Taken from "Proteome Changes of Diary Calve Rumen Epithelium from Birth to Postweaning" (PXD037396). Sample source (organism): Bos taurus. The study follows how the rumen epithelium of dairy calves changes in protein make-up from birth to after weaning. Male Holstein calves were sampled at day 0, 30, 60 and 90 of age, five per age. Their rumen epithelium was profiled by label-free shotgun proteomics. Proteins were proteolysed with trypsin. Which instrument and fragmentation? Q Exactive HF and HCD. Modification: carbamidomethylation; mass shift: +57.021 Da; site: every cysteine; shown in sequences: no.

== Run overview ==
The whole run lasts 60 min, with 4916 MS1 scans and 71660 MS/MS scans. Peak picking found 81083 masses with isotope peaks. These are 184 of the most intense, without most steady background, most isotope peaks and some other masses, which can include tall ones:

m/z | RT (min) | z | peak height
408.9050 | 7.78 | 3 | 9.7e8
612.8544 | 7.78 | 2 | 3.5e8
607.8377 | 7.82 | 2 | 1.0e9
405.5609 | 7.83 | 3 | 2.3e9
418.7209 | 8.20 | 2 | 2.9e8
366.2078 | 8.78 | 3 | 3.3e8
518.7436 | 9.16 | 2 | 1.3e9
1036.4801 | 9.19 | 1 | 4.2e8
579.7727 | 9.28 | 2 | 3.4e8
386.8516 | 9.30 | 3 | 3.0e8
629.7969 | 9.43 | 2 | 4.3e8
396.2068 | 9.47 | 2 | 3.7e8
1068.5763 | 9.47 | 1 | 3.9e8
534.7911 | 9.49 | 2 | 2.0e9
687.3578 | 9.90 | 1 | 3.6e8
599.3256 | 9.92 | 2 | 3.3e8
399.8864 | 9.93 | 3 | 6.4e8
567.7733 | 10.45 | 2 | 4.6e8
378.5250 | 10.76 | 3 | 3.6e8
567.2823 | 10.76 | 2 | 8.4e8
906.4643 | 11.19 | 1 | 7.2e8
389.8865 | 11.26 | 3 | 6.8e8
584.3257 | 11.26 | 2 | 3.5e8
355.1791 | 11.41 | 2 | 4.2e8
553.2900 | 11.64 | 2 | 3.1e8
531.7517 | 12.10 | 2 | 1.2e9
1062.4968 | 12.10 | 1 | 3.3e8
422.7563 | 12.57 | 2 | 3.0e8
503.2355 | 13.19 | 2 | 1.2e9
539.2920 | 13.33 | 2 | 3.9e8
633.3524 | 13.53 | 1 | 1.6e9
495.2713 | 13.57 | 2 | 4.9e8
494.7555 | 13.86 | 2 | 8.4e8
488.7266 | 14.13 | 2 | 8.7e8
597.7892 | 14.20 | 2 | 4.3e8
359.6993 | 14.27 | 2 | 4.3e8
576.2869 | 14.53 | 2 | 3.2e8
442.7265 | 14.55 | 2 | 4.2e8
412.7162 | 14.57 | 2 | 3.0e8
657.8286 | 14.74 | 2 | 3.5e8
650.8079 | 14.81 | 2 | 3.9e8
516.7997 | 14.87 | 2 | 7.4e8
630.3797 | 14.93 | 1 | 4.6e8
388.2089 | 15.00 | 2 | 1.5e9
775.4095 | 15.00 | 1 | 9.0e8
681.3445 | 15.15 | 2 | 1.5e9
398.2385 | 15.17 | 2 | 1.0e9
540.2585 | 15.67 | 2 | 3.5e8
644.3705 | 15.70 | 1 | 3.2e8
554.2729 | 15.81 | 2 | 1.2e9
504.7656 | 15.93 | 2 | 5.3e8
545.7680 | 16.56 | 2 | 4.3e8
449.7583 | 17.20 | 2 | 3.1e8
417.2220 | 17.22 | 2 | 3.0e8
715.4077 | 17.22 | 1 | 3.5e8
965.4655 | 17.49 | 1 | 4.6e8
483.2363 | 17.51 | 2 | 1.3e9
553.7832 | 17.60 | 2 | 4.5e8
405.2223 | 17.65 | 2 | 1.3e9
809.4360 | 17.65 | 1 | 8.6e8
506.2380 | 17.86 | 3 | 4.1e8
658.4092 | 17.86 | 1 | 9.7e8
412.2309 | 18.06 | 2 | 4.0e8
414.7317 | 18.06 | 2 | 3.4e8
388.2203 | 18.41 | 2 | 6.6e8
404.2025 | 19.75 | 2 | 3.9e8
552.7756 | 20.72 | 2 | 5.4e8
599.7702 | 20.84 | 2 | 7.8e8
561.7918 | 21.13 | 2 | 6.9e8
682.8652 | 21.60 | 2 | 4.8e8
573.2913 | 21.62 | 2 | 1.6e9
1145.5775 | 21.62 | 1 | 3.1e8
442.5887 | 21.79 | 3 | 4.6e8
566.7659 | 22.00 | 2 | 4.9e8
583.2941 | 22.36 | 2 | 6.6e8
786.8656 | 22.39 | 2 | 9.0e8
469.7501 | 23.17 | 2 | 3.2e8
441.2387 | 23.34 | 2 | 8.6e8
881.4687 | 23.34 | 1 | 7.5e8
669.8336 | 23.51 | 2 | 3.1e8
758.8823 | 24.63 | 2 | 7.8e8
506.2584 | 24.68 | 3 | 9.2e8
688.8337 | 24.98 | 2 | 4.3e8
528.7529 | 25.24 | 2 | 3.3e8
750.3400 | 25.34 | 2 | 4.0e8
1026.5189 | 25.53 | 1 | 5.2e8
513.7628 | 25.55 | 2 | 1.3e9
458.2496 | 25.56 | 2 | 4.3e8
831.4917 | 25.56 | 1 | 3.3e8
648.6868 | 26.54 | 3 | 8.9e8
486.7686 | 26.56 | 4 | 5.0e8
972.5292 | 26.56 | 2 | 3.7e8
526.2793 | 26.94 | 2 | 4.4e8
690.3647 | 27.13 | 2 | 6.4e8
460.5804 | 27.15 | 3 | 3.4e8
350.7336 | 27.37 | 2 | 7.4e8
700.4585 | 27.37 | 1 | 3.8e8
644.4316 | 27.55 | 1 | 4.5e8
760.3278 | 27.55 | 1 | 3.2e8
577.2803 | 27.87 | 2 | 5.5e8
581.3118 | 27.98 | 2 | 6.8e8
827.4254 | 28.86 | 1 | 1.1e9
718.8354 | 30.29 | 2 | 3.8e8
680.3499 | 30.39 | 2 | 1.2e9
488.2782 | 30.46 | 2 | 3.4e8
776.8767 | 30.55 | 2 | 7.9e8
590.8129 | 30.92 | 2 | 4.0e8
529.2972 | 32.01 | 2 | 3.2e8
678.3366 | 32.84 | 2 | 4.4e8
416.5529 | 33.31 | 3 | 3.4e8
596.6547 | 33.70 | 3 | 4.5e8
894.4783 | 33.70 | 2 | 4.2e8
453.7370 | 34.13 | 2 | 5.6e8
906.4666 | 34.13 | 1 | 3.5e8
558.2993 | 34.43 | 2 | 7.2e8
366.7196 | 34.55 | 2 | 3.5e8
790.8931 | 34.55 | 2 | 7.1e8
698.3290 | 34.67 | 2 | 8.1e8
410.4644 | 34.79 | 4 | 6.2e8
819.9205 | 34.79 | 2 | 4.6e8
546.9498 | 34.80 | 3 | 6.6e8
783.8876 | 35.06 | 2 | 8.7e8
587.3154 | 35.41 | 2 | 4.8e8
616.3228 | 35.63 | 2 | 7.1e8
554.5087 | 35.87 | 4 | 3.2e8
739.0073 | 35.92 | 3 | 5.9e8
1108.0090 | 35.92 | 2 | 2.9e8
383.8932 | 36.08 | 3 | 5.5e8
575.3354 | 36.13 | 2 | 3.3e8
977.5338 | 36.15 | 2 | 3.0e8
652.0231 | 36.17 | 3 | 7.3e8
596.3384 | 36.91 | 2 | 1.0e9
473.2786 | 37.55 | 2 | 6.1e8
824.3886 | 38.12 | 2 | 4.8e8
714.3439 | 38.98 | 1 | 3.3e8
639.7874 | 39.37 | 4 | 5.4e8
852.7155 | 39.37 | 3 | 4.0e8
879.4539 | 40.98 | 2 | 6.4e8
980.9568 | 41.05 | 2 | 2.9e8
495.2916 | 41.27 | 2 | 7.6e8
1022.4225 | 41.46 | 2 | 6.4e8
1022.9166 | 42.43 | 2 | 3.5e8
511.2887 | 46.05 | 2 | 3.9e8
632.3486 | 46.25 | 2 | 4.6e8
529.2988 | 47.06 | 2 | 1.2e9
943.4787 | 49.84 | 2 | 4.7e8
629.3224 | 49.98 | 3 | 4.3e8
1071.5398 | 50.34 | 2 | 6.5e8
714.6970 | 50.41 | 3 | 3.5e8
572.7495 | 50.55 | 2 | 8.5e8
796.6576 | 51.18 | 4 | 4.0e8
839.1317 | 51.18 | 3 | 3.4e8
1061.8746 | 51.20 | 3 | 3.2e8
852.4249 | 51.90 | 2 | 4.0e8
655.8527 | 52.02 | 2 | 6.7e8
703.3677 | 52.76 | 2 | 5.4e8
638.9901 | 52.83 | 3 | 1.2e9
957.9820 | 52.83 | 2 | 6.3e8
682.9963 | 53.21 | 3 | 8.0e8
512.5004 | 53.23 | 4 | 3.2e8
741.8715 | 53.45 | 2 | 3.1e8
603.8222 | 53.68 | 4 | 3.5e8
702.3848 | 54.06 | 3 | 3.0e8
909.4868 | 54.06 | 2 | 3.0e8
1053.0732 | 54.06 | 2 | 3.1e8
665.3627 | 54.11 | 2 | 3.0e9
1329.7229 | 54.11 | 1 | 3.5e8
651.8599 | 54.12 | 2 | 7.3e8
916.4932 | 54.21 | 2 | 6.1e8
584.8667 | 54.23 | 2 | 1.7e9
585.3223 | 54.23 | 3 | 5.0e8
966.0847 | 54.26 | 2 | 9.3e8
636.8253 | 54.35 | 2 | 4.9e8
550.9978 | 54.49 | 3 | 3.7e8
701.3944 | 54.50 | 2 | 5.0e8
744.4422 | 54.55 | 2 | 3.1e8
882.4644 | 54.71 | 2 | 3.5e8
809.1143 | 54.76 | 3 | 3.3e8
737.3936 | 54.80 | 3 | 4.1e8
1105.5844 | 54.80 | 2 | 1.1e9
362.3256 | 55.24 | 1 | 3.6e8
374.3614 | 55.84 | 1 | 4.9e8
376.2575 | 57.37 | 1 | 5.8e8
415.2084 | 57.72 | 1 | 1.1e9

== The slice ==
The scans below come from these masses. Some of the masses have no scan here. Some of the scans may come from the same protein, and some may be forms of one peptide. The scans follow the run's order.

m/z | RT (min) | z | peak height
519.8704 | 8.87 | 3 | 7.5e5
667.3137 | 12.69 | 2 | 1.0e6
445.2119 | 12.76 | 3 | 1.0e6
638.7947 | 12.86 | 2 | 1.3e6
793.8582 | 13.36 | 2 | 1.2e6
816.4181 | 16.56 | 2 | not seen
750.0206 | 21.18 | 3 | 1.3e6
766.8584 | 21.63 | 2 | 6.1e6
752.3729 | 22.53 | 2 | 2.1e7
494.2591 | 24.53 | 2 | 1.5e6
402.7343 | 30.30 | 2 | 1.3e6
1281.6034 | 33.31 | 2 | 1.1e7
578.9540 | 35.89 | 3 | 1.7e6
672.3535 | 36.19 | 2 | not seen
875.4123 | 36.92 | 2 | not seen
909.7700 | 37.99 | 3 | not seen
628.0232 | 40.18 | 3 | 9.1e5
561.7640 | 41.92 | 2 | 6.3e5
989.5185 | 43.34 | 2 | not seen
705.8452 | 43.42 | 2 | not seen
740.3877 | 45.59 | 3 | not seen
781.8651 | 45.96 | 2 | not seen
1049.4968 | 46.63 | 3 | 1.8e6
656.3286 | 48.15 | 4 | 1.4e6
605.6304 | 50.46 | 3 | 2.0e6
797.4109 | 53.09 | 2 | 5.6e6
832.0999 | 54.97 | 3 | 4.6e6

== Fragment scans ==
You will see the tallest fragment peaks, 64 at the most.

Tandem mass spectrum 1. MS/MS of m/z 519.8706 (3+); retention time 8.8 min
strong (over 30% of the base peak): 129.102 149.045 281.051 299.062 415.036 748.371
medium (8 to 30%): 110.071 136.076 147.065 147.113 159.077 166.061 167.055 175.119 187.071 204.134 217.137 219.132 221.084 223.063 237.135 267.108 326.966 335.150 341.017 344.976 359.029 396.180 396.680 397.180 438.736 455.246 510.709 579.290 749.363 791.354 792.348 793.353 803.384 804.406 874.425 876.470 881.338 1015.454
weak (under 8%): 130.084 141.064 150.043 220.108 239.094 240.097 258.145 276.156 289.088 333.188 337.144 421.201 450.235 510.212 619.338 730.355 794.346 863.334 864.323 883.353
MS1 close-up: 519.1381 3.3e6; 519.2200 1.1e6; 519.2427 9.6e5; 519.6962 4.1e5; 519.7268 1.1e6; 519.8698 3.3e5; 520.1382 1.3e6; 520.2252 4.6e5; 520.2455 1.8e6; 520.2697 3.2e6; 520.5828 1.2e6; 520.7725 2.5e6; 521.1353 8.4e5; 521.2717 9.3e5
Peptide matches: no peptide assigned

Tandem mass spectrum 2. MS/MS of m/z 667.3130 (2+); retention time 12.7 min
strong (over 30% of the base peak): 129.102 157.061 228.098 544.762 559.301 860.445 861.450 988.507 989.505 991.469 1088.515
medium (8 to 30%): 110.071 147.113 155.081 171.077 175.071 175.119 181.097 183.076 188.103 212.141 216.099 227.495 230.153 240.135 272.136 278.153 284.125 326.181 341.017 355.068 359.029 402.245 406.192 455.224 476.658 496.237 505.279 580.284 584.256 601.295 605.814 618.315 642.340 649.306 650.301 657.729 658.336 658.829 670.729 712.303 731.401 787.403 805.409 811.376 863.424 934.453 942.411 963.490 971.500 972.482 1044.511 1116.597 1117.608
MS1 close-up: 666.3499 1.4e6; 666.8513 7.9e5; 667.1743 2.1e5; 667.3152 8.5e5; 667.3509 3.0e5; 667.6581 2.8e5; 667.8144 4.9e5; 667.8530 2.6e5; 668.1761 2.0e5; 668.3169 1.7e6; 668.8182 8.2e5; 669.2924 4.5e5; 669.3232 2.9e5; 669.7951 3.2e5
Peptide matches:
  SSAPGEYHQVMK - 0.99
Explained peaks:
544.76: y9++
129.10: y1-H2O
1088.52: y9
991.47: y8
228.10: b3-H2O
157.06: b2-H2O
147.11: y1
712.30: int(PGEYHQ)
642.34: y5
496.24: y8++
805.41: y6
278.15: y2
284.13: int(PGE)
110.07: Imm-H
175.07: b2
505.28: y4
580.28: y10++
934.45: y7

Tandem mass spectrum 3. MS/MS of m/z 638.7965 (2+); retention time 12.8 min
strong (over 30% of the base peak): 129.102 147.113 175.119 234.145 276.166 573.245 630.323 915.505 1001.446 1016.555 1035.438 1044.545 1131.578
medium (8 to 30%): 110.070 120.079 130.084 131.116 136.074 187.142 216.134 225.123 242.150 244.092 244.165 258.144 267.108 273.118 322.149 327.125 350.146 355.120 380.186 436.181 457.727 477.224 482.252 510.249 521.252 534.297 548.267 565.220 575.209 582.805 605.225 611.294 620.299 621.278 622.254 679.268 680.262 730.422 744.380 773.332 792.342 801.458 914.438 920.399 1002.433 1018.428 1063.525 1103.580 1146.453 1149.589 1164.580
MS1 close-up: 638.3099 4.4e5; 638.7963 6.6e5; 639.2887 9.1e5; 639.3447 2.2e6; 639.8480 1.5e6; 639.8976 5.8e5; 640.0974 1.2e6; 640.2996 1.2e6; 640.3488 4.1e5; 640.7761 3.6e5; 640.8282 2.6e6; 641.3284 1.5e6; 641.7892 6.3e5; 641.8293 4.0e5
Peptide matches:
  IQN(deam)GALNCEEK - 0.99
Explained peaks:
1035.44: y9
1001.45: b9
147.11: y1
129.10: y1-H2O
573.25: y10-H2O++
679.27: y5
242.15: b2
920.40: y8
130.08: y1-NH3
565.22: y4
225.12: b2-NH3
792.34: y6
1146.45: y10-NH3
244.09: int(N(deam)GA)
1018.43: y9-NH3
258.14: y2-H2O

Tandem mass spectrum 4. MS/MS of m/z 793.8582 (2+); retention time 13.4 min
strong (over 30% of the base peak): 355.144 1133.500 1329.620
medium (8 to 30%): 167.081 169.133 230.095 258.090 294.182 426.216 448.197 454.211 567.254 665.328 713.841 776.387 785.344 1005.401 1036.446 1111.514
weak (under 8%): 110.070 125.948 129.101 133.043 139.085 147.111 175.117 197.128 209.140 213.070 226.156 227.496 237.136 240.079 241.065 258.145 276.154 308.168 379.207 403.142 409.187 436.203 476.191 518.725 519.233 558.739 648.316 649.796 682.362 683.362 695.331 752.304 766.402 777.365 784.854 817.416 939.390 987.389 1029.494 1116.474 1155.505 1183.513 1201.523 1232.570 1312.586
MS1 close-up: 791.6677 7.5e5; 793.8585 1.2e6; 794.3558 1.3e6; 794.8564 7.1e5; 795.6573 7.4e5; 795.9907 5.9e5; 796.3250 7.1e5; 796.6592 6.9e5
Peptide matches: no confident match

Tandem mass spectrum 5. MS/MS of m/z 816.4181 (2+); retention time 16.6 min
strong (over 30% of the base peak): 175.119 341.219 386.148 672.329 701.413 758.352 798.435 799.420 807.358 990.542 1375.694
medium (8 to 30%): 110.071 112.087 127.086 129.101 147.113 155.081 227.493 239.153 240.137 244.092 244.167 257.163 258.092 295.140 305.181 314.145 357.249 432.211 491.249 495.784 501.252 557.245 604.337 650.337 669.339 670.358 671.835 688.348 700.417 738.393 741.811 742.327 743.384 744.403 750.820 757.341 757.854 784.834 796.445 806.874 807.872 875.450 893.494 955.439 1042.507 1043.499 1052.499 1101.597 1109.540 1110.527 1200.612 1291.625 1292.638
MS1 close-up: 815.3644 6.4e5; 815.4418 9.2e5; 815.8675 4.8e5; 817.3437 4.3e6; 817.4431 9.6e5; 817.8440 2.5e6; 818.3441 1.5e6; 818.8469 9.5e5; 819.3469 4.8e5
Peptide matches:
  KQPCQPPPVVCPPK - 0.99
Explained peaks:
990.54: y9
341.22: y3
1375.69: y12
386.15: int(QPC)
893.49: y8
239.15: b2-H2O
240.14: b2-NH3
129.10: y1-H2O
743.38: b13++
244.17: y2
147.11: y1
501.25: y4
1101.60: y10-NH3
650.34: int(PPPVVC)
1292.64: b11 M+1
796.45: y7
495.78: y9++
257.16: b2
688.35: y12++
1291.63: b11

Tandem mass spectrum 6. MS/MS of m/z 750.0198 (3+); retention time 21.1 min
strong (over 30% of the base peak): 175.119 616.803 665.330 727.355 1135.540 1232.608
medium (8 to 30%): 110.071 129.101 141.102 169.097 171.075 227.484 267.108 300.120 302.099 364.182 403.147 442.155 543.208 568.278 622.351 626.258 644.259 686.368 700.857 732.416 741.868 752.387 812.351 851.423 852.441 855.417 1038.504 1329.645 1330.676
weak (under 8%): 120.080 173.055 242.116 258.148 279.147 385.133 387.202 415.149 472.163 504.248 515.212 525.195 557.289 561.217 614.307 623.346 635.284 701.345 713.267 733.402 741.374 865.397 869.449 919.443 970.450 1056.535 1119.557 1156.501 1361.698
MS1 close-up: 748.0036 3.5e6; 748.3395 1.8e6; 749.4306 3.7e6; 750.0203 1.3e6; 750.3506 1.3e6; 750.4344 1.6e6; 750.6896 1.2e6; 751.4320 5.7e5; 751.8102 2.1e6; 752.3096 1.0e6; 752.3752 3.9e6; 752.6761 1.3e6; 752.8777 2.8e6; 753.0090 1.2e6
Peptide matches:
  (ac)-SGDTGTTSVAPPPGETEPGHGVR - 0.99
Explained peaks:
665.33: y13++
616.80: y12++
1232.61: y12
1135.54: y11
175.12: y1
568.28: y11++
1329.65: y13
622.35: y6
442.16: b5-H2O
403.15: b4
543.21: b6-H2O
1038.50: y10
644.26: b7-H2O
302.10: b3
169.10: int(AP)
110.07: Imm-H
141.10: int(AP-CO)
852.44: y8
741.87: y15-NH3++
700.86: y14++
561.22: b6
741.37: y15-H2O++
173.06: int(GD)
385.13: b4-H2O

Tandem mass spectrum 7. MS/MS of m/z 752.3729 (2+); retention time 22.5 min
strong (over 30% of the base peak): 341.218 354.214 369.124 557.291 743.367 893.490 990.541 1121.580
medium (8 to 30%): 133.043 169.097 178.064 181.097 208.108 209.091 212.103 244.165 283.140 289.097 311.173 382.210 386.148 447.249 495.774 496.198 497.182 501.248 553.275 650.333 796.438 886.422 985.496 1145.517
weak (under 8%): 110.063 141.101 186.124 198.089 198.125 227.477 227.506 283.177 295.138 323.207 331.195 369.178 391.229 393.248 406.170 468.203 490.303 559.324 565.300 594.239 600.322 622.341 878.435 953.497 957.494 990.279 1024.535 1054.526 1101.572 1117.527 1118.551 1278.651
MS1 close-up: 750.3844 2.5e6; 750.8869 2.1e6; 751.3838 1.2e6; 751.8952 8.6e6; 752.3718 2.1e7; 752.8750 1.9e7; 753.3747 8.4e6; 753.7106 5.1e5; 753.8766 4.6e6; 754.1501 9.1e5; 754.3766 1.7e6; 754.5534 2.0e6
Against scan 5, this peptide measures about 128.09 Da lighter. Recurring here: scan 5's y2, y3, y4, y7, y8, y9 and y9++.
Peptide matches:
  QPCQPPPVVCPPK - 0.99
Explained peaks:
990.54: y9
341.22: y3
893.49: y8
743.37: precursor-H2O++
369.12: b3-NH3
1145.52: b10-H2O
289.10: int(CQ)
386.15: b3
244.17: y2
495.77: y9++
501.25: y4
650.33: int(PPPVVC)
796.44: y7
208.11: b2-H2O
209.09: b2-NH3
496.20: b4-H2O
447.25: y8++
985.50: b9-H2O
133.04: Imm-C(cam)
497.18: b4-NH3
886.42: b8-H2O
1101.57: y10-NH3
490.30: int(PPPVV)
600.32: y5
323.21: y3-H2O
198.13: a2
393.25: int(PPVV)
594.24: b5-NH3

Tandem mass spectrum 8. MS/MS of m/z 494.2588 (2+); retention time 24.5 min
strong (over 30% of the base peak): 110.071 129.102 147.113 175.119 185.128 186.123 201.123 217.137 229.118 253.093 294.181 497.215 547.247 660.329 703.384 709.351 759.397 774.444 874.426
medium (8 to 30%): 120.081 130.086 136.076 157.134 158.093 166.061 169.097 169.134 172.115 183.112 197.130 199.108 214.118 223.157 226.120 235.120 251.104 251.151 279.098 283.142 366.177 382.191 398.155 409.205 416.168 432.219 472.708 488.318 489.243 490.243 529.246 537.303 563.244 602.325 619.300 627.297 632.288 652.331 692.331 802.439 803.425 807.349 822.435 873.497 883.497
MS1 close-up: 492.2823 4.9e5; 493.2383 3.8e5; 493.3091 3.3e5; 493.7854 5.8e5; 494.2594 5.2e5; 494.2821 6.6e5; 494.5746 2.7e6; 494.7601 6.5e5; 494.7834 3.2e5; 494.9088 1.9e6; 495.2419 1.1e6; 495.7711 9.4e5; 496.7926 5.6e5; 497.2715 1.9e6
Peptide matches:
  LDVLDQER - 0.99
Explained peaks:
660.33: y5
759.40: y6
175.12: y1
874.43: y7
547.25: y4
229.12: b2
201.12: a2
432.22: y3
158.09: y1-NH3

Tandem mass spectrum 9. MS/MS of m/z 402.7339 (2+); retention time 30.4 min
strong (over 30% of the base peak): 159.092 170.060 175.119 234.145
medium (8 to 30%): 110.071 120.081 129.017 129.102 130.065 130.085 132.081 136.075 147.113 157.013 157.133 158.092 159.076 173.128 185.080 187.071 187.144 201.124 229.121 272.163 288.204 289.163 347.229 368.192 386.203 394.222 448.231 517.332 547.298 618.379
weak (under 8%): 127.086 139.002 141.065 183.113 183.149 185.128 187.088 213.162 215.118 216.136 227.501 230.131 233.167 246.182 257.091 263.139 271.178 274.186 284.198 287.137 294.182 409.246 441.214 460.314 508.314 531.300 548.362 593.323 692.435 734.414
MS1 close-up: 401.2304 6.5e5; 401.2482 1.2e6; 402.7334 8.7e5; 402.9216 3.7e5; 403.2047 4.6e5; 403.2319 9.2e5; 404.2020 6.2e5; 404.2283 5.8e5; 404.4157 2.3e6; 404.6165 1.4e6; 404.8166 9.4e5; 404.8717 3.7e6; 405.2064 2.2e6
Peptide matches:
  WTGLLSK - 0.99
Explained peaks:
159.09: Imm-W
234.15: y2
618.38: y6
147.11: y1
129.10: y1-H2O
517.33: y5
347.23: y3
272.16: int(TGL)
130.09: y1-NH3
394.22: precursor-NH3++
216.14: y2-H2O
284.20: int(GLL)
460.31: y4

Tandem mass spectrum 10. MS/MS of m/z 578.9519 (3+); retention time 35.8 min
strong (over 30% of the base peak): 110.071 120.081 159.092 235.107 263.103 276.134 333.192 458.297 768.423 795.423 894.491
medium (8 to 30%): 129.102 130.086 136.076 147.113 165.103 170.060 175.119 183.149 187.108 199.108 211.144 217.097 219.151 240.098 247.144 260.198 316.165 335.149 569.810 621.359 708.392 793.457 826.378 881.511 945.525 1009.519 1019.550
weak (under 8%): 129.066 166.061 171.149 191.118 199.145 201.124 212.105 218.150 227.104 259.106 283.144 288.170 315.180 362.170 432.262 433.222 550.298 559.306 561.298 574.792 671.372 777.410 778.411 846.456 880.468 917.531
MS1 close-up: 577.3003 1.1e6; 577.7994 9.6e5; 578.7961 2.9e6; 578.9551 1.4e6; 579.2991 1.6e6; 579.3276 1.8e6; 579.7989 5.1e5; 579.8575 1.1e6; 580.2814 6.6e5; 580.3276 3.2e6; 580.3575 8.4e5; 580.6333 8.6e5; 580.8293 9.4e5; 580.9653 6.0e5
Peptide matches:
  EQLDTHMELYSQLK - 0.90
Explained peaks:
110.07: Imm-H
147.11: y1
129.10: y1-H2O
136.08: Imm-Y
260.20: y2
240.10: b2-H2O
130.09: y1-NH3
574.79: y9++
880.47: y7

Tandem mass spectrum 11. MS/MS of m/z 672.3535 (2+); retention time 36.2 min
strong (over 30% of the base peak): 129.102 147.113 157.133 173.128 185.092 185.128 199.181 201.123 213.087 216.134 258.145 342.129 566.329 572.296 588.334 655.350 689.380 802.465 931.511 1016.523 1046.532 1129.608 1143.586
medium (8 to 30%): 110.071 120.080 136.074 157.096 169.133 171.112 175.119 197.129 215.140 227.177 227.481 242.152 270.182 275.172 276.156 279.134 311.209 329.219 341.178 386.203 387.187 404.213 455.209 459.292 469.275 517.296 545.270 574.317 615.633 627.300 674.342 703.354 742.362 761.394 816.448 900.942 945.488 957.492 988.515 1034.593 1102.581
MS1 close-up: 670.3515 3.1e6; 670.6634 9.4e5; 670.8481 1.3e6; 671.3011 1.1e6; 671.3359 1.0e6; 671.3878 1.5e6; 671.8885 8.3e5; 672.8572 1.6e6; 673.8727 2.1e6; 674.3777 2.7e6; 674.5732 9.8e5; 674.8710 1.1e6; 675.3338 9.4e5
Peptide matches:
  LSPDELTALQEK - 0.99
Explained peaks:
689.38: y6
129.10: y1-H2O
572.30: y10++
1046.53: y9
342.13: int(PDE)
931.51: y8
173.13: a2
802.47: y7
588.33: y5
1143.59: y10
258.15: y2-H2O
201.12: b2
147.11: y1
455.21: int(PDEL)
517.30: y4
404.21: y3
627.30: int(PDELTA)
270.18: a3
387.19: y3-NH3
386.20: y3-H2O
276.16: y2
Looks chimeric with: SKLAELEDALQK (2+, m/z 672.87): b2 216.13, y2 275.17, b3 329.22, y4 459.29, y5 574.32, y7 816.45, y8 945.49, b9 957.49, y9 1016.52, y10 1129.61

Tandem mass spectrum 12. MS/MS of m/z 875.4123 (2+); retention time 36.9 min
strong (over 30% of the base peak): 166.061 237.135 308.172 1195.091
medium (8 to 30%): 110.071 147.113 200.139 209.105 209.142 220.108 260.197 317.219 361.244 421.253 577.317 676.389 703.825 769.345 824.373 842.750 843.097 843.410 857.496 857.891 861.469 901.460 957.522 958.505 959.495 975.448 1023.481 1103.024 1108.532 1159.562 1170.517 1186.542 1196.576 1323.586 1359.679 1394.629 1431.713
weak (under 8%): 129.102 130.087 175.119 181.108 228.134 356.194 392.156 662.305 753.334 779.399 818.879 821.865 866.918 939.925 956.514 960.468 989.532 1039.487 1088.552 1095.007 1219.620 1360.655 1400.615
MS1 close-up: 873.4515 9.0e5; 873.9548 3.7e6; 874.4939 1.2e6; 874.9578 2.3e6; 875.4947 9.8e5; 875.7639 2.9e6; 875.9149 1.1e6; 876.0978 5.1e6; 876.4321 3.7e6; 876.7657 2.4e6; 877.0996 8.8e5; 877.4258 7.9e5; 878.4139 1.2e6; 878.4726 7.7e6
Peptide matches:
  NLQAHYEDFLQESR - 0.99
Explained peaks:
110.07: Imm-H
1186.54: y9
1323.59: y10
200.14: a2
1023.48: y8
1394.63: y11
228.13: b2
779.40: y6
662.31: y10++
356.19: b3
175.12: y1
753.33: y12-NH3++
Looks chimeric with: VHAIQCDVRDPDMVQNAVSETIK (3+, m/z 875.76): y1 147.11, b2 237.14, y2 260.20, b3 308.17, y3 361.24, b4 421.25, y5 577.32, y6 676.39, b7 824.37, y8 861.47, y9 989.53, y13 1431.71

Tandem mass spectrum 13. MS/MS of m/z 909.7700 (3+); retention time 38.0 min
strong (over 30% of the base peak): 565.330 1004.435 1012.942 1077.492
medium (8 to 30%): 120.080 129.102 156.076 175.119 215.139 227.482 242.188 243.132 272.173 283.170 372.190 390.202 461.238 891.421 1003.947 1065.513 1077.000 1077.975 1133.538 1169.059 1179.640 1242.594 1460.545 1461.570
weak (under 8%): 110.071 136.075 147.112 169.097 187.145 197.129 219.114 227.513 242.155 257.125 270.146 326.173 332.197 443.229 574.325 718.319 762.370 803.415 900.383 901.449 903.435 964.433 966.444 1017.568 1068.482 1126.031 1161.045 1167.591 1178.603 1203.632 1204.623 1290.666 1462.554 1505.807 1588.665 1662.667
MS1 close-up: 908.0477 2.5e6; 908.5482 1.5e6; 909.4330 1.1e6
Peptide matches:
  ELFALKPMNCPGHCLMFDHRPR picked at isotope +1 - 0.90
Explained peaks:
1012.94: y16++
565.33: y4
1004.44: y16-NH3++
1077.49: y17++ M+1
283.17: y4++
390.20: b3
215.14: a2
461.24: b4
243.13: b2
1077.00: y17++
1003.95: y16-H2O++
1133.54: y18++
372.19: b3-H2O
175.12: y1
120.08: Imm-F
1169.06: y19++
272.17: y2
242.19: int(LK)
1242.59: y20++
903.44: precursor-H2O+++
219.11: int(FA)
1068.48: y17-NH3++
110.07: Imm-H
443.23: b4-H2O
332.20: int(LFA)
964.43: y15++
574.33: b5

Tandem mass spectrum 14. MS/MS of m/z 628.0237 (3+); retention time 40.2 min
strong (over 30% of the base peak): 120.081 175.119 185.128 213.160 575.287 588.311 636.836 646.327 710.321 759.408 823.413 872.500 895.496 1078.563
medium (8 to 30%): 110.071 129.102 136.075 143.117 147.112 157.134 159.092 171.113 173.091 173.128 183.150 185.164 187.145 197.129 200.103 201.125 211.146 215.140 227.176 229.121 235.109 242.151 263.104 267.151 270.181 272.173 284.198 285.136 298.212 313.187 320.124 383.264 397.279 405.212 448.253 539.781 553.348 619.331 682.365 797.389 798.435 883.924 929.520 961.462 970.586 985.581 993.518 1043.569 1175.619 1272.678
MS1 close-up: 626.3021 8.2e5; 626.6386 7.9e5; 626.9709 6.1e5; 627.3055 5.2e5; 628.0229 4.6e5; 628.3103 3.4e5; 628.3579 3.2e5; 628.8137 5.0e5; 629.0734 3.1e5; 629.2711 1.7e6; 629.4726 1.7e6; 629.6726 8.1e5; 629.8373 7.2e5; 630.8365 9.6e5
Peptide matches:
  ALIAQLPPPAIDHEQLR - 0.99
Explained peaks:
588.31: y10++
636.84: y11++
1078.56: y9
185.13: b2
175.12: y1
110.07: Imm-H
157.13: a2
1175.62: y10
539.78: y9++
682.37: y5
313.19: int(IAQ)
298.21: b3
797.39: y6
1272.68: y11

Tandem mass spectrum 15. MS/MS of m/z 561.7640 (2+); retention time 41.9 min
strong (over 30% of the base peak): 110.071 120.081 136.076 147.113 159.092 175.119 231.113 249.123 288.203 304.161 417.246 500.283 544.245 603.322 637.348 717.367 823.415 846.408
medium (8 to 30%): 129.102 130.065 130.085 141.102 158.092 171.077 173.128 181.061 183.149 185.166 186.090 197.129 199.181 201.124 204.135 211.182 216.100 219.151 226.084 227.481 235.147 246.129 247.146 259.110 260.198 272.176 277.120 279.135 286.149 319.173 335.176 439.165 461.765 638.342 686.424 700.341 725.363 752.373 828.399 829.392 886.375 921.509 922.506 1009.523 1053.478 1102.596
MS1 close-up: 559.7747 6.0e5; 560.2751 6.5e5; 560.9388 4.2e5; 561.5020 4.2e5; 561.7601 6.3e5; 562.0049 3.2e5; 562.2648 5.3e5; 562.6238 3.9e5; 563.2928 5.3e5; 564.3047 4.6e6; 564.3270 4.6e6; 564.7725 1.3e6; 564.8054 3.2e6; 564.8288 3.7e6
Peptide matches:
  EFENWLER - 0.99
Explained peaks:
120.08: Imm-F
175.12: y1
249.12: a2
159.09: Imm-W
846.41: y6
717.37: y5
417.25: y3
603.32: y4
304.16: y2
259.11: b2-H2O
700.34: y5-NH3
277.12: b2
286.15: y2-H2O
828.40: y6-H2O
158.09: y1-NH3

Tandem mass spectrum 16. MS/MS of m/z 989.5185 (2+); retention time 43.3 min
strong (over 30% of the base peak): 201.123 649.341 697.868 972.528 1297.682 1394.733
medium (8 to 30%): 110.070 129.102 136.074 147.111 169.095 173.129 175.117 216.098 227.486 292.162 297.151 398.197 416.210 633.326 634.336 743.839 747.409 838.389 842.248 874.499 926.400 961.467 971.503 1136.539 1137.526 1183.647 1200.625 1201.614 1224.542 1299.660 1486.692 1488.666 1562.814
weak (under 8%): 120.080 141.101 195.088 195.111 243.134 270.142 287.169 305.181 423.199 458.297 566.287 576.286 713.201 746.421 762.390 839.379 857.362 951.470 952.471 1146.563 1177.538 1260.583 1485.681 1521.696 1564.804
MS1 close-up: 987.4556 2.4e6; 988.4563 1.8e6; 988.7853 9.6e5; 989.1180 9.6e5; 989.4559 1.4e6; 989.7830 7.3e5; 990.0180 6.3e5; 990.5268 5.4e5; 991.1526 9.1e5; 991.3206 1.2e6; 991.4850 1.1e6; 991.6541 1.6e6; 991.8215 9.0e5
Peptide matches:
  SLSQPAPPPMPILSQSEAK - 0.90
Explained peaks:
1394.73: y13
697.87: y13++
972.53: y9
649.34: y12++
201.12: b2
1297.68: y12
173.13: a2
1200.63: y11
129.10: y1-H2O
216.10: int(SQ)
1562.81: y15
292.16: int(PPP)
169.10: int(PA)
416.21: b4
147.11: y1
398.20: b4-H2O
566.29: b6-H2O
762.39: y7
270.14: b3-H2O
195.11: int(PP)
141.10: int(PA-CO)

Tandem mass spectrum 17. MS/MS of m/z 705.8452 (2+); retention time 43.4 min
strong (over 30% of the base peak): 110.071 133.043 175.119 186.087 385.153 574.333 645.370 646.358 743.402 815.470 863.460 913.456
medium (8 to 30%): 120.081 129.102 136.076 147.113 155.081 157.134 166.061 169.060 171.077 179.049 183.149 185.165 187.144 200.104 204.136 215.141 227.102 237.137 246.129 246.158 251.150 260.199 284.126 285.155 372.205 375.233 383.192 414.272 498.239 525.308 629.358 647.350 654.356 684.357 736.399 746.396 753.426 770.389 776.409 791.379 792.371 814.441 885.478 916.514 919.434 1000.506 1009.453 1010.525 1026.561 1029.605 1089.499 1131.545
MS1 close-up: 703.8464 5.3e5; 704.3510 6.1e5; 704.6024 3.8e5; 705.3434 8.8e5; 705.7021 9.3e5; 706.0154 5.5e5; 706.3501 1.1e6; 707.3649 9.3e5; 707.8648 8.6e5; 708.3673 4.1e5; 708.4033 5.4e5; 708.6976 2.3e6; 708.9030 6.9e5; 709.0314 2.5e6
Peptide matches:
  (pyro)-QLCLCVEQHLK - 0.99
Explained peaks:
385.15: b3
110.07: Imm-H
913.46: y7
133.04: Imm-C(cam)
147.11: y1
753.43: y6
129.10: y1-H2O
654.36: y5
260.20: y2
736.40: y6-NH3
525.31: y4
498.24: b4

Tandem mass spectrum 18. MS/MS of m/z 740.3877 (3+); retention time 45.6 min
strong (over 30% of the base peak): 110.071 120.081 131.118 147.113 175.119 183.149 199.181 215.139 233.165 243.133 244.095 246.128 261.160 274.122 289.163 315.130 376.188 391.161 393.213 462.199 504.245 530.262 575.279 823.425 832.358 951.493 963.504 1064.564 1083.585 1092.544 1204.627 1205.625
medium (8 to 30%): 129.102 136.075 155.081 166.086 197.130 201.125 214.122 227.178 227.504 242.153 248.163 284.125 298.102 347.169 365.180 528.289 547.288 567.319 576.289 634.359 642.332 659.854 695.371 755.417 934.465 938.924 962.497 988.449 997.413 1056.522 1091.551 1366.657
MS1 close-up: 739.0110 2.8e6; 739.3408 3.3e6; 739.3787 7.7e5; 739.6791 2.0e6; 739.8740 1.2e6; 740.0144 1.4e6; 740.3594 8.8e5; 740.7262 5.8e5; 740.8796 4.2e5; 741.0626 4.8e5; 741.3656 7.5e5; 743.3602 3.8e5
Peptide matches:
  LLSDTVASDPGVLQQQFATTK - 0.90
Explained peaks:
1064.56: y9
199.18: a2
951.49: y8
823.43: y7
120.08: Imm-F
147.11: y1
567.32: y5
934.47: y8-NH3
129.10: y1-H2O
695.37: y6
1056.52: b11
227.18: b2
248.16: y2

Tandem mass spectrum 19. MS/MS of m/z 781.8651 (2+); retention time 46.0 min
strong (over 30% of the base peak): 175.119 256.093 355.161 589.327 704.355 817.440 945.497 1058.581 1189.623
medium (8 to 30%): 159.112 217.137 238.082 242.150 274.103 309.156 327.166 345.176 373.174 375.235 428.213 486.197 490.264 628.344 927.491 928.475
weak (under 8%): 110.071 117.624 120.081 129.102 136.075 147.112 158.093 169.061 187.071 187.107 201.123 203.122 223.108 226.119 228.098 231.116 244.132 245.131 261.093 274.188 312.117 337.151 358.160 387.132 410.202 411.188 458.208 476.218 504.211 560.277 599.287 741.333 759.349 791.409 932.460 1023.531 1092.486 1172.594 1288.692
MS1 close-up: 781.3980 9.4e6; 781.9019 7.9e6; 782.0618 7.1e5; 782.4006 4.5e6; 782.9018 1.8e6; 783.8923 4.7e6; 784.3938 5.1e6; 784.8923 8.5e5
Peptide matches:
  LEDLCSWVGQAER - 0.90
Explained peaks:
175.12: y1
932.46: y8
358.16: b3
1092.49: y9
560.28: y5
158.09: y1-NH3
Looks chimeric with: EGSVMLQIDVDTVR (2+, m/z 781.40): b2 187.07, b3 274.10, y2 274.19, b4 373.17, y3 375.24, y4 490.26, b5 504.21, y5 589.33, y6 704.36, y7 817.44, y8 945.50, y9 1058.58, y10 1189.62, y11 1288.69

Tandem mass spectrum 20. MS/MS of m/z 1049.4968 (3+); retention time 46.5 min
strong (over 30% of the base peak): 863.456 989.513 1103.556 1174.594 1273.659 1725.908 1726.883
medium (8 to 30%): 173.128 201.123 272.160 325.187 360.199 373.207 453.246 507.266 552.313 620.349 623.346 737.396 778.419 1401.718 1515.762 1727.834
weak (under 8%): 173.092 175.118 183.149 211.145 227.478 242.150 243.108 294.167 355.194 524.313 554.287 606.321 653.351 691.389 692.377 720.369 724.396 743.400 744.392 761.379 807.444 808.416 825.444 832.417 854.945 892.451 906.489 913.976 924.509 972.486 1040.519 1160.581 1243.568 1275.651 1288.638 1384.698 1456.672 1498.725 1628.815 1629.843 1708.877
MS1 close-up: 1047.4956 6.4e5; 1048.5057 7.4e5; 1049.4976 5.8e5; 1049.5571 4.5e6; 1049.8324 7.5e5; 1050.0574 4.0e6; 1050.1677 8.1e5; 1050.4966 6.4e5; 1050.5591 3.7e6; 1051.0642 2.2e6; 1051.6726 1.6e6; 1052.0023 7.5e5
Peptide matches:
  TYHDLCEGSANQLQQLQSQLAQQTEQK - 0.60
  anything else - 0.40
Explained peaks:
1401.72: y12
832.42: y7
1160.58: y10
1384.70: y12-NH3
1288.64: y11
761.38: y6

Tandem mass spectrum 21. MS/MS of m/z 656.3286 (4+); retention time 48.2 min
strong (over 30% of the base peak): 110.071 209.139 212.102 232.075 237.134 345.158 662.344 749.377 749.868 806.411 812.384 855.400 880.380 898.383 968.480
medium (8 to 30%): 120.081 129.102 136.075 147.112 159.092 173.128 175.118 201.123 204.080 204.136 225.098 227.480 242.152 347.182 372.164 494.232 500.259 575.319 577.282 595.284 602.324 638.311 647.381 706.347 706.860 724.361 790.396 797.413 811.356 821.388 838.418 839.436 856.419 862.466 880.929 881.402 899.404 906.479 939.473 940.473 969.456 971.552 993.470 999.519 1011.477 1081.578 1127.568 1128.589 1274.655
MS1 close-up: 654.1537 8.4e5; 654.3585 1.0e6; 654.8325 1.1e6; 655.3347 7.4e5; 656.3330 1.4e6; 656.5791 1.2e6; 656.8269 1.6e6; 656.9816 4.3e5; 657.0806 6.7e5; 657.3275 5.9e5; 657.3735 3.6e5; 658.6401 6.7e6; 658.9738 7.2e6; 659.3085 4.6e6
Peptide matches:
  HVQETTDSILSHFQHLSSSLAER - 0.99
Explained peaks:
749.38: y7
110.07: Imm-H
209.14: a2
806.41: y14++
749.87: y13++
662.34: y6
237.13: b2
812.38: b14++
898.38: b8
880.38: b8-H2O
175.12: y1
862.47: y8
999.52: y9
811.36: b7
706.35: y12++
120.08: Imm-F
906.48: y16++
1127.57: y10
201.12: int(SI)
173.13: int(SI-CO)
575.32: y5
1011.48: b9
577.28: b5-H2O
225.10: int(SH)
494.23: b4
993.47: b9-H2O
1274.66: y11
500.26: y9++
372.16: int(SHF)
347.18: b3-H2O
595.28: b5
880.93: b15++
797.41: y14-H2O++

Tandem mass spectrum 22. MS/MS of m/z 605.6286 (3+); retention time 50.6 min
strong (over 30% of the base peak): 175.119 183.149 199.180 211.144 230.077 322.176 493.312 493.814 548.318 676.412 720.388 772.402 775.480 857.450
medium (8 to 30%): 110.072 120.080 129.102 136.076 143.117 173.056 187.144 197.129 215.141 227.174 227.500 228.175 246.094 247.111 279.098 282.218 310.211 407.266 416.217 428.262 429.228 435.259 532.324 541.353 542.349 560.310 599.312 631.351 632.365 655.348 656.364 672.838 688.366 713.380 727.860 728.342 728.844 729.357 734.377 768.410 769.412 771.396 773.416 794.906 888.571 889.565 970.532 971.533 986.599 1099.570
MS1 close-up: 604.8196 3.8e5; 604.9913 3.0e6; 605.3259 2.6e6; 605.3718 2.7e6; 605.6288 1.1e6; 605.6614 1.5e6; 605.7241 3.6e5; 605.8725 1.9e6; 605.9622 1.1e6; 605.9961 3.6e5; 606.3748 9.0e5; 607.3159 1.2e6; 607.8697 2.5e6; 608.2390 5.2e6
Peptide matches:
  DGGLQNMELHGMIMLR - 0.99
Explained peaks:
175.12: y1
720.39: y6
230.08: b3
857.45: y7
173.06: b2
110.07: Imm-H
728.84: y12-NH3++ M+1
728.34: y12-NH3++
429.23: y7++
971.53: y8 M+1
970.53: y8
1099.57: y9
672.84: y11++
727.86: y12-H2O++
532.32: y4

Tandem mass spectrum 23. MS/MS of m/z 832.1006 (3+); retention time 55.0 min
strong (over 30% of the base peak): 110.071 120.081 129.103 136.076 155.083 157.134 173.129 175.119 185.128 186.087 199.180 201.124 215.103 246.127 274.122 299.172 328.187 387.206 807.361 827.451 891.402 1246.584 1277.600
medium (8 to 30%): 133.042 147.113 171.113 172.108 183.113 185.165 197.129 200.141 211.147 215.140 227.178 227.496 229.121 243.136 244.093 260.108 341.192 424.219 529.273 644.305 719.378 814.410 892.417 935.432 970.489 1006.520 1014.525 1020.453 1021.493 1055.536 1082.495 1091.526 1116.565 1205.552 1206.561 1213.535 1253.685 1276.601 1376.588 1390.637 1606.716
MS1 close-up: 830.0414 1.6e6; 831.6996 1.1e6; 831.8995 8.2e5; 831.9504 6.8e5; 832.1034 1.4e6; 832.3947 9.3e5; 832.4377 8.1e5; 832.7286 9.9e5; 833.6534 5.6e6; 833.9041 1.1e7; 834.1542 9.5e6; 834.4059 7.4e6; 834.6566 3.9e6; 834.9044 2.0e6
Peptide matches: no peptide assigned

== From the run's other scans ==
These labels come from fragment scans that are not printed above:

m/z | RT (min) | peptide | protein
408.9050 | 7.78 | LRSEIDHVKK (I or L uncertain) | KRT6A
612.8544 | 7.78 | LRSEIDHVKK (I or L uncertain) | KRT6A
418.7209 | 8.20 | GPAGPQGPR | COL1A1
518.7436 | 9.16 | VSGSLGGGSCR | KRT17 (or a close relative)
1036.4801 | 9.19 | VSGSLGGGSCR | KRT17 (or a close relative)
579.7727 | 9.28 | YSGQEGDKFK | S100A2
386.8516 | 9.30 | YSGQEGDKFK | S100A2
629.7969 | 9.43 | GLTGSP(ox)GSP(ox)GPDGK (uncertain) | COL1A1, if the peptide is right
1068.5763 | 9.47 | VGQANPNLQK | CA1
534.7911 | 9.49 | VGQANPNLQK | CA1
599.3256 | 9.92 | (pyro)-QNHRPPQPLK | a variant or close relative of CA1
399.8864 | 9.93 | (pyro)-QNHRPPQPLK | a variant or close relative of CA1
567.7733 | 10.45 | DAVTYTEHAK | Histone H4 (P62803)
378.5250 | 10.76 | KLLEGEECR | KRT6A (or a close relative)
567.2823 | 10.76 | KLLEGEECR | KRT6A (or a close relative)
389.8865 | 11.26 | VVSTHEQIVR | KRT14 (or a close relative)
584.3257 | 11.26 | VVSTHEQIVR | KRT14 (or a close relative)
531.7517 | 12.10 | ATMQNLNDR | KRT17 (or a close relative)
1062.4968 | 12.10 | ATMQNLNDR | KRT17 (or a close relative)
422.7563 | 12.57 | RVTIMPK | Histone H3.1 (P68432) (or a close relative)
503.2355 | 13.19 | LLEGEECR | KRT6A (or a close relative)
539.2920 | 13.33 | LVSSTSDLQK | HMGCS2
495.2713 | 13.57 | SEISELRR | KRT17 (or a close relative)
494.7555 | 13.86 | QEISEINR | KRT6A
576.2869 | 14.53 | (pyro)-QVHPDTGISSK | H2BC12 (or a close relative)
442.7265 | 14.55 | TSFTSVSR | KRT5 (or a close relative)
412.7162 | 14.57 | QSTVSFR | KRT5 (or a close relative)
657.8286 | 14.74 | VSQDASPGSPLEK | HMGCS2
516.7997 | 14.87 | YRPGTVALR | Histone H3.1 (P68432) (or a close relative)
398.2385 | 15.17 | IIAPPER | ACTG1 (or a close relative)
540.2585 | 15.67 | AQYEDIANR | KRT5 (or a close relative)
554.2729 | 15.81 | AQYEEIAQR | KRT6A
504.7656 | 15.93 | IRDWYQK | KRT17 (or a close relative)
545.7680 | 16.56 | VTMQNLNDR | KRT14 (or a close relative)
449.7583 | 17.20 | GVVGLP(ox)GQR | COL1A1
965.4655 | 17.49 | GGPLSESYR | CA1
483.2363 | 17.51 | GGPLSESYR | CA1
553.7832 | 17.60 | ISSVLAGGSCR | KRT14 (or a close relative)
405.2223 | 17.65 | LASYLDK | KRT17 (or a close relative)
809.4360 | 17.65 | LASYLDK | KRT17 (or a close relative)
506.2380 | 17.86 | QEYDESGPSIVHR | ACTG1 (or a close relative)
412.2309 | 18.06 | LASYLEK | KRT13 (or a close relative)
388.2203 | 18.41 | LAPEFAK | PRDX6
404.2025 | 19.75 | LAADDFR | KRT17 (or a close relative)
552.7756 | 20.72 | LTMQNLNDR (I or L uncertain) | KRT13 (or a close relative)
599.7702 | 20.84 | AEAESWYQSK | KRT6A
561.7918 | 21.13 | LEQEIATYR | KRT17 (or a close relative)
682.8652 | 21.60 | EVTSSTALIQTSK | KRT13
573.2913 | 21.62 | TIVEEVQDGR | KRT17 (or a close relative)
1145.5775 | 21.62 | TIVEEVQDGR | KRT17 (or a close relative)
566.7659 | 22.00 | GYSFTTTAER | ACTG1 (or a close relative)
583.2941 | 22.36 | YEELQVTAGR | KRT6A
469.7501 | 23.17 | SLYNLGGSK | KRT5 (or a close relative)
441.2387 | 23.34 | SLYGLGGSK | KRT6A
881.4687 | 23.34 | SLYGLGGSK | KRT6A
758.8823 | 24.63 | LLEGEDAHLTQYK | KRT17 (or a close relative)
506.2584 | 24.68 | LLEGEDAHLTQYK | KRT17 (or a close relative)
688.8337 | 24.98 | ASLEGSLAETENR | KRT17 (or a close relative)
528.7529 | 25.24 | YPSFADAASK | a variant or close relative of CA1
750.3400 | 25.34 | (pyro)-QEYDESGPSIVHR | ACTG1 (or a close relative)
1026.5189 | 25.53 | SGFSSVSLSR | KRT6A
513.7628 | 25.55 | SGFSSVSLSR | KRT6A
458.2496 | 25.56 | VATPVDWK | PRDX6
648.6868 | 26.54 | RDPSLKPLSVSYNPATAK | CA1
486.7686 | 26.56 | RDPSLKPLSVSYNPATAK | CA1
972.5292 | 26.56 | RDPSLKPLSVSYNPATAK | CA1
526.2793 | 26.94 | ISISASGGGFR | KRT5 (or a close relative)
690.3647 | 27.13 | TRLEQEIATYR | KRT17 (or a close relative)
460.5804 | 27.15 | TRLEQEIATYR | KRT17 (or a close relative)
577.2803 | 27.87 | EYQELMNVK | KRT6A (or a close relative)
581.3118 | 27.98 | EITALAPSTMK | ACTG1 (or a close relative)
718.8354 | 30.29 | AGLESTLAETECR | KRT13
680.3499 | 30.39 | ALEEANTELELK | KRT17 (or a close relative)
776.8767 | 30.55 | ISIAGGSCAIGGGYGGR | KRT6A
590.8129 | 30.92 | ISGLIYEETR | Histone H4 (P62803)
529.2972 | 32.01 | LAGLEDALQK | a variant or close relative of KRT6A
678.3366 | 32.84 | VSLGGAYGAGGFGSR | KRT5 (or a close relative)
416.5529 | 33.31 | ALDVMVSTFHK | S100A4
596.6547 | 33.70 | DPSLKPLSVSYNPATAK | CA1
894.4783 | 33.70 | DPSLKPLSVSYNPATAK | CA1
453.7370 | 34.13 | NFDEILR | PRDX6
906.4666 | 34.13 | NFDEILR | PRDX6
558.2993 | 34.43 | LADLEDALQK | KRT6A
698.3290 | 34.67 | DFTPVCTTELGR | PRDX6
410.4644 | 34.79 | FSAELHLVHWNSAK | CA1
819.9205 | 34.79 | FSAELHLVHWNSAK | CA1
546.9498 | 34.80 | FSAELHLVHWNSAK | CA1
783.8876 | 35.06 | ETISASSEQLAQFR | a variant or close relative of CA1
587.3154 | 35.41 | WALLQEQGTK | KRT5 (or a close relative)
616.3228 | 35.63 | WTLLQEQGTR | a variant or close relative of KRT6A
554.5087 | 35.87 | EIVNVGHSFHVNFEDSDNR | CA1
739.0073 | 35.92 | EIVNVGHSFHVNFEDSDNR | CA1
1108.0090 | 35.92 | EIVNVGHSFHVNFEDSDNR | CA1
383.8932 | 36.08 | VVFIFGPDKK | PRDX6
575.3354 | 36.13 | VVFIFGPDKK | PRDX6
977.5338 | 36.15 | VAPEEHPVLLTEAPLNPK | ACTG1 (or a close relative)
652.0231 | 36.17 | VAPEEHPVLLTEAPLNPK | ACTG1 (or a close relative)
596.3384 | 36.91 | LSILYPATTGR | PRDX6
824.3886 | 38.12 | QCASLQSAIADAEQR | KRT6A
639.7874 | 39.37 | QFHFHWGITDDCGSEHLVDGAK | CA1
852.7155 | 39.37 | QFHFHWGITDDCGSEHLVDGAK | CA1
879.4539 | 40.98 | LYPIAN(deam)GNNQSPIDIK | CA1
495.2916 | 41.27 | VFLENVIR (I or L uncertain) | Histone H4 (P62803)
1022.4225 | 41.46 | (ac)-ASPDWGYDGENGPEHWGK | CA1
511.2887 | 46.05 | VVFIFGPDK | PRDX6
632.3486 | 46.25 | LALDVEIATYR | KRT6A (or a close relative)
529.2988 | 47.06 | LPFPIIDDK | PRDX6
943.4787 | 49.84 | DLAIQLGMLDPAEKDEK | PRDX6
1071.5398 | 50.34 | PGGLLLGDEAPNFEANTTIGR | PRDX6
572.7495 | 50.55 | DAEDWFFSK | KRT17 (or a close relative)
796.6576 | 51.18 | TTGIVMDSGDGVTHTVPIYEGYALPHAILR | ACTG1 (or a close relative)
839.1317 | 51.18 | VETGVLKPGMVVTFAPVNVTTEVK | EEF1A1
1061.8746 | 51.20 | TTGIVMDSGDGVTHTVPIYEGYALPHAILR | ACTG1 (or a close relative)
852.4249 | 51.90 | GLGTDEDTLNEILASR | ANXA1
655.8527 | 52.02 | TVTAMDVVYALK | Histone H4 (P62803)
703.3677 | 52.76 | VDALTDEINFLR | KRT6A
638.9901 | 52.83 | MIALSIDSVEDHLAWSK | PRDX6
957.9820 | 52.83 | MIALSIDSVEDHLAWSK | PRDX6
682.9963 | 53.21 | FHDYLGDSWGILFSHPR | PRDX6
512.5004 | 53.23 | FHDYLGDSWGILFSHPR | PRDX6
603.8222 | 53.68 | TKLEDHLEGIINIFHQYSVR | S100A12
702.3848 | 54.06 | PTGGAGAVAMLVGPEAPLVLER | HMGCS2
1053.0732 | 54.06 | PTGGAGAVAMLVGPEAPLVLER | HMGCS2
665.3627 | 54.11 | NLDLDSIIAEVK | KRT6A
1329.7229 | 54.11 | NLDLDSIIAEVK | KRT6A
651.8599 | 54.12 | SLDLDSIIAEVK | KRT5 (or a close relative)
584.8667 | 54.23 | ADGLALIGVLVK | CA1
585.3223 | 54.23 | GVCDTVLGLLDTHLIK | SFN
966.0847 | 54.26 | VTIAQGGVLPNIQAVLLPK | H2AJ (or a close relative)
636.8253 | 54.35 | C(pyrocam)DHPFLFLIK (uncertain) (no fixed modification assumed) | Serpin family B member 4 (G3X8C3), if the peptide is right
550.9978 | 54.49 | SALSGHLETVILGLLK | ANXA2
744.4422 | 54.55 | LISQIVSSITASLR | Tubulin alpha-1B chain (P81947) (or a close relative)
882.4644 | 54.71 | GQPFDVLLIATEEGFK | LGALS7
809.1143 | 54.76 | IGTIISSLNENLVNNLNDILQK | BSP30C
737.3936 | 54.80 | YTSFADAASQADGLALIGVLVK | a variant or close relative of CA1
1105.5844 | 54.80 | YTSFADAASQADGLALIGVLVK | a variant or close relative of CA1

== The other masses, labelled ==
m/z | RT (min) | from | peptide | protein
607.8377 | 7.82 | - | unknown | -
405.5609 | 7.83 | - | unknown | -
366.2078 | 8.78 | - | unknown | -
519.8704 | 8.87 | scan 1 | unknown | -
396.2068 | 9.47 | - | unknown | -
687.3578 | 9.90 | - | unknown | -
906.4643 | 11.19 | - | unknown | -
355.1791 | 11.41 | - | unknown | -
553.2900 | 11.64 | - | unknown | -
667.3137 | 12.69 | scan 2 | SSAPGEYHQVMK | MACF1
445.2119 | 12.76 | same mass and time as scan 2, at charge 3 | SSAPGEYHQVMK | MACF1
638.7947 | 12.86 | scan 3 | IQN(deam)GALNCEEK | MACF1
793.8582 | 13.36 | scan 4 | unknown | -
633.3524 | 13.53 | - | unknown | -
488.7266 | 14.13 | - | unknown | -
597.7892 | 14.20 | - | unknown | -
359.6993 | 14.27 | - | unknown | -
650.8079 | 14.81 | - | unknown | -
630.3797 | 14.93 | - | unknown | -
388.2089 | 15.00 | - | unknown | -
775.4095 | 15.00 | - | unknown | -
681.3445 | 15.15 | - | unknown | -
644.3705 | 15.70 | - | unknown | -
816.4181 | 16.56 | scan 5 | KQPCQPPPVVCPPK | Uncharacterized protein (A0ABI0NL95)
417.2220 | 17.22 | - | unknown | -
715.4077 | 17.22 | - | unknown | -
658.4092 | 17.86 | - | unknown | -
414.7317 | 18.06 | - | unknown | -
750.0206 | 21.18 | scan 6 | (ac)-SGDTGTTSVAPPPGETEPGHGVR | MIEN1
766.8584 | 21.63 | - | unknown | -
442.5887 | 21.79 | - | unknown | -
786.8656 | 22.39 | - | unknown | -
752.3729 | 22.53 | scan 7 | QPCQPPPVVCPPK | Uncharacterized protein (A0ABI0NL95)
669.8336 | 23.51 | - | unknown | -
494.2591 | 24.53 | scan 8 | LDVLDQER | SPTAN1
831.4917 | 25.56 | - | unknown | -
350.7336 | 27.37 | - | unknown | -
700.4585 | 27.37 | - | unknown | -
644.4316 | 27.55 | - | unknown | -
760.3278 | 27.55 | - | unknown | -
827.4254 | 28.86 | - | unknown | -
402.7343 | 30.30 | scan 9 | WTGLLSK | MACF1
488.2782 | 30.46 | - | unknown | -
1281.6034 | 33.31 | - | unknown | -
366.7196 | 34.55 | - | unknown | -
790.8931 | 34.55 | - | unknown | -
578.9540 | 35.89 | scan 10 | EQLDTHMELYSQLK | MACF1
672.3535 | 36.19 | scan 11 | LSPDELTALQEK | MACF1
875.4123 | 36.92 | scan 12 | NLQAHYEDFLQESR | MACF1
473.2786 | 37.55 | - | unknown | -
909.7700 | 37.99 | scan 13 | ELFALKPMNCPGHCLMFDHRPR picked at isotope +1 | TARS1
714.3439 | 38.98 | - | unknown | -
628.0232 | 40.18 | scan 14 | ALIAQLPPPAIDHEQLR | MACF1
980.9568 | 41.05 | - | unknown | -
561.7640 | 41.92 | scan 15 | EFENWLER | MACF1
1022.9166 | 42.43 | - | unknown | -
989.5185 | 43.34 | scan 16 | SLSQPAPPPMPILSQSEAK | MACF1
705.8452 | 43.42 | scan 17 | (pyro)-QLCLCVEQHLK | MACF1
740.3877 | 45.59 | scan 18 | LLSDTVASDPGVLQQQFATTK | MACF1
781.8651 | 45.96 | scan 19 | LEDLCSWVGQAER | MACF1
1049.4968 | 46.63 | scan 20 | TYHDLCEGSANQLQQLQSQLAQQTEQK (uncertain) | MACF1, if the peptide is right
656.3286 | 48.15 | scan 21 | HVQETTDSILSHFQHLSSSLAER | MACF1
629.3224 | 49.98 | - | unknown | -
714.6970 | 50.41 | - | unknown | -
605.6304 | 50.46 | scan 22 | DGGLQNMELHGMIMLR | ARCN1
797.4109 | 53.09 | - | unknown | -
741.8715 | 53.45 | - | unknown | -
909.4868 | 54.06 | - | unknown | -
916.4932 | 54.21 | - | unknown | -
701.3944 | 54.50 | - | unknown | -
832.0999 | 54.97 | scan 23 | unknown | -
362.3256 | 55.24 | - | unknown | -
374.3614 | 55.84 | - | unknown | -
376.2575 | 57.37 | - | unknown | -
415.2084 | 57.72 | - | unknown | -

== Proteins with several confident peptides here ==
- Scans 2, 3, 9, 10, 11, 12, 14, 15, 16, 17, 18, 19 and 21: 13 peptides of Microtubule actin crosslinking factor 1 (MACF1, A0AAA9S484). These scans cover residues 394-404, 731-741, 938-963, 3554-3566, 3622-3633, 3816-3823, 3948-3968, 4004-4026, 5357-5363, 5833-5849, 6402-6415 and 6999-7017 of its 7426 residues. Scan 20 may belong here too.
- Scans 5 and 7: 2 peptides of Uncharacterized protein (A0ABI0NL95). These scans cover residues 9-22 of its 72 residues.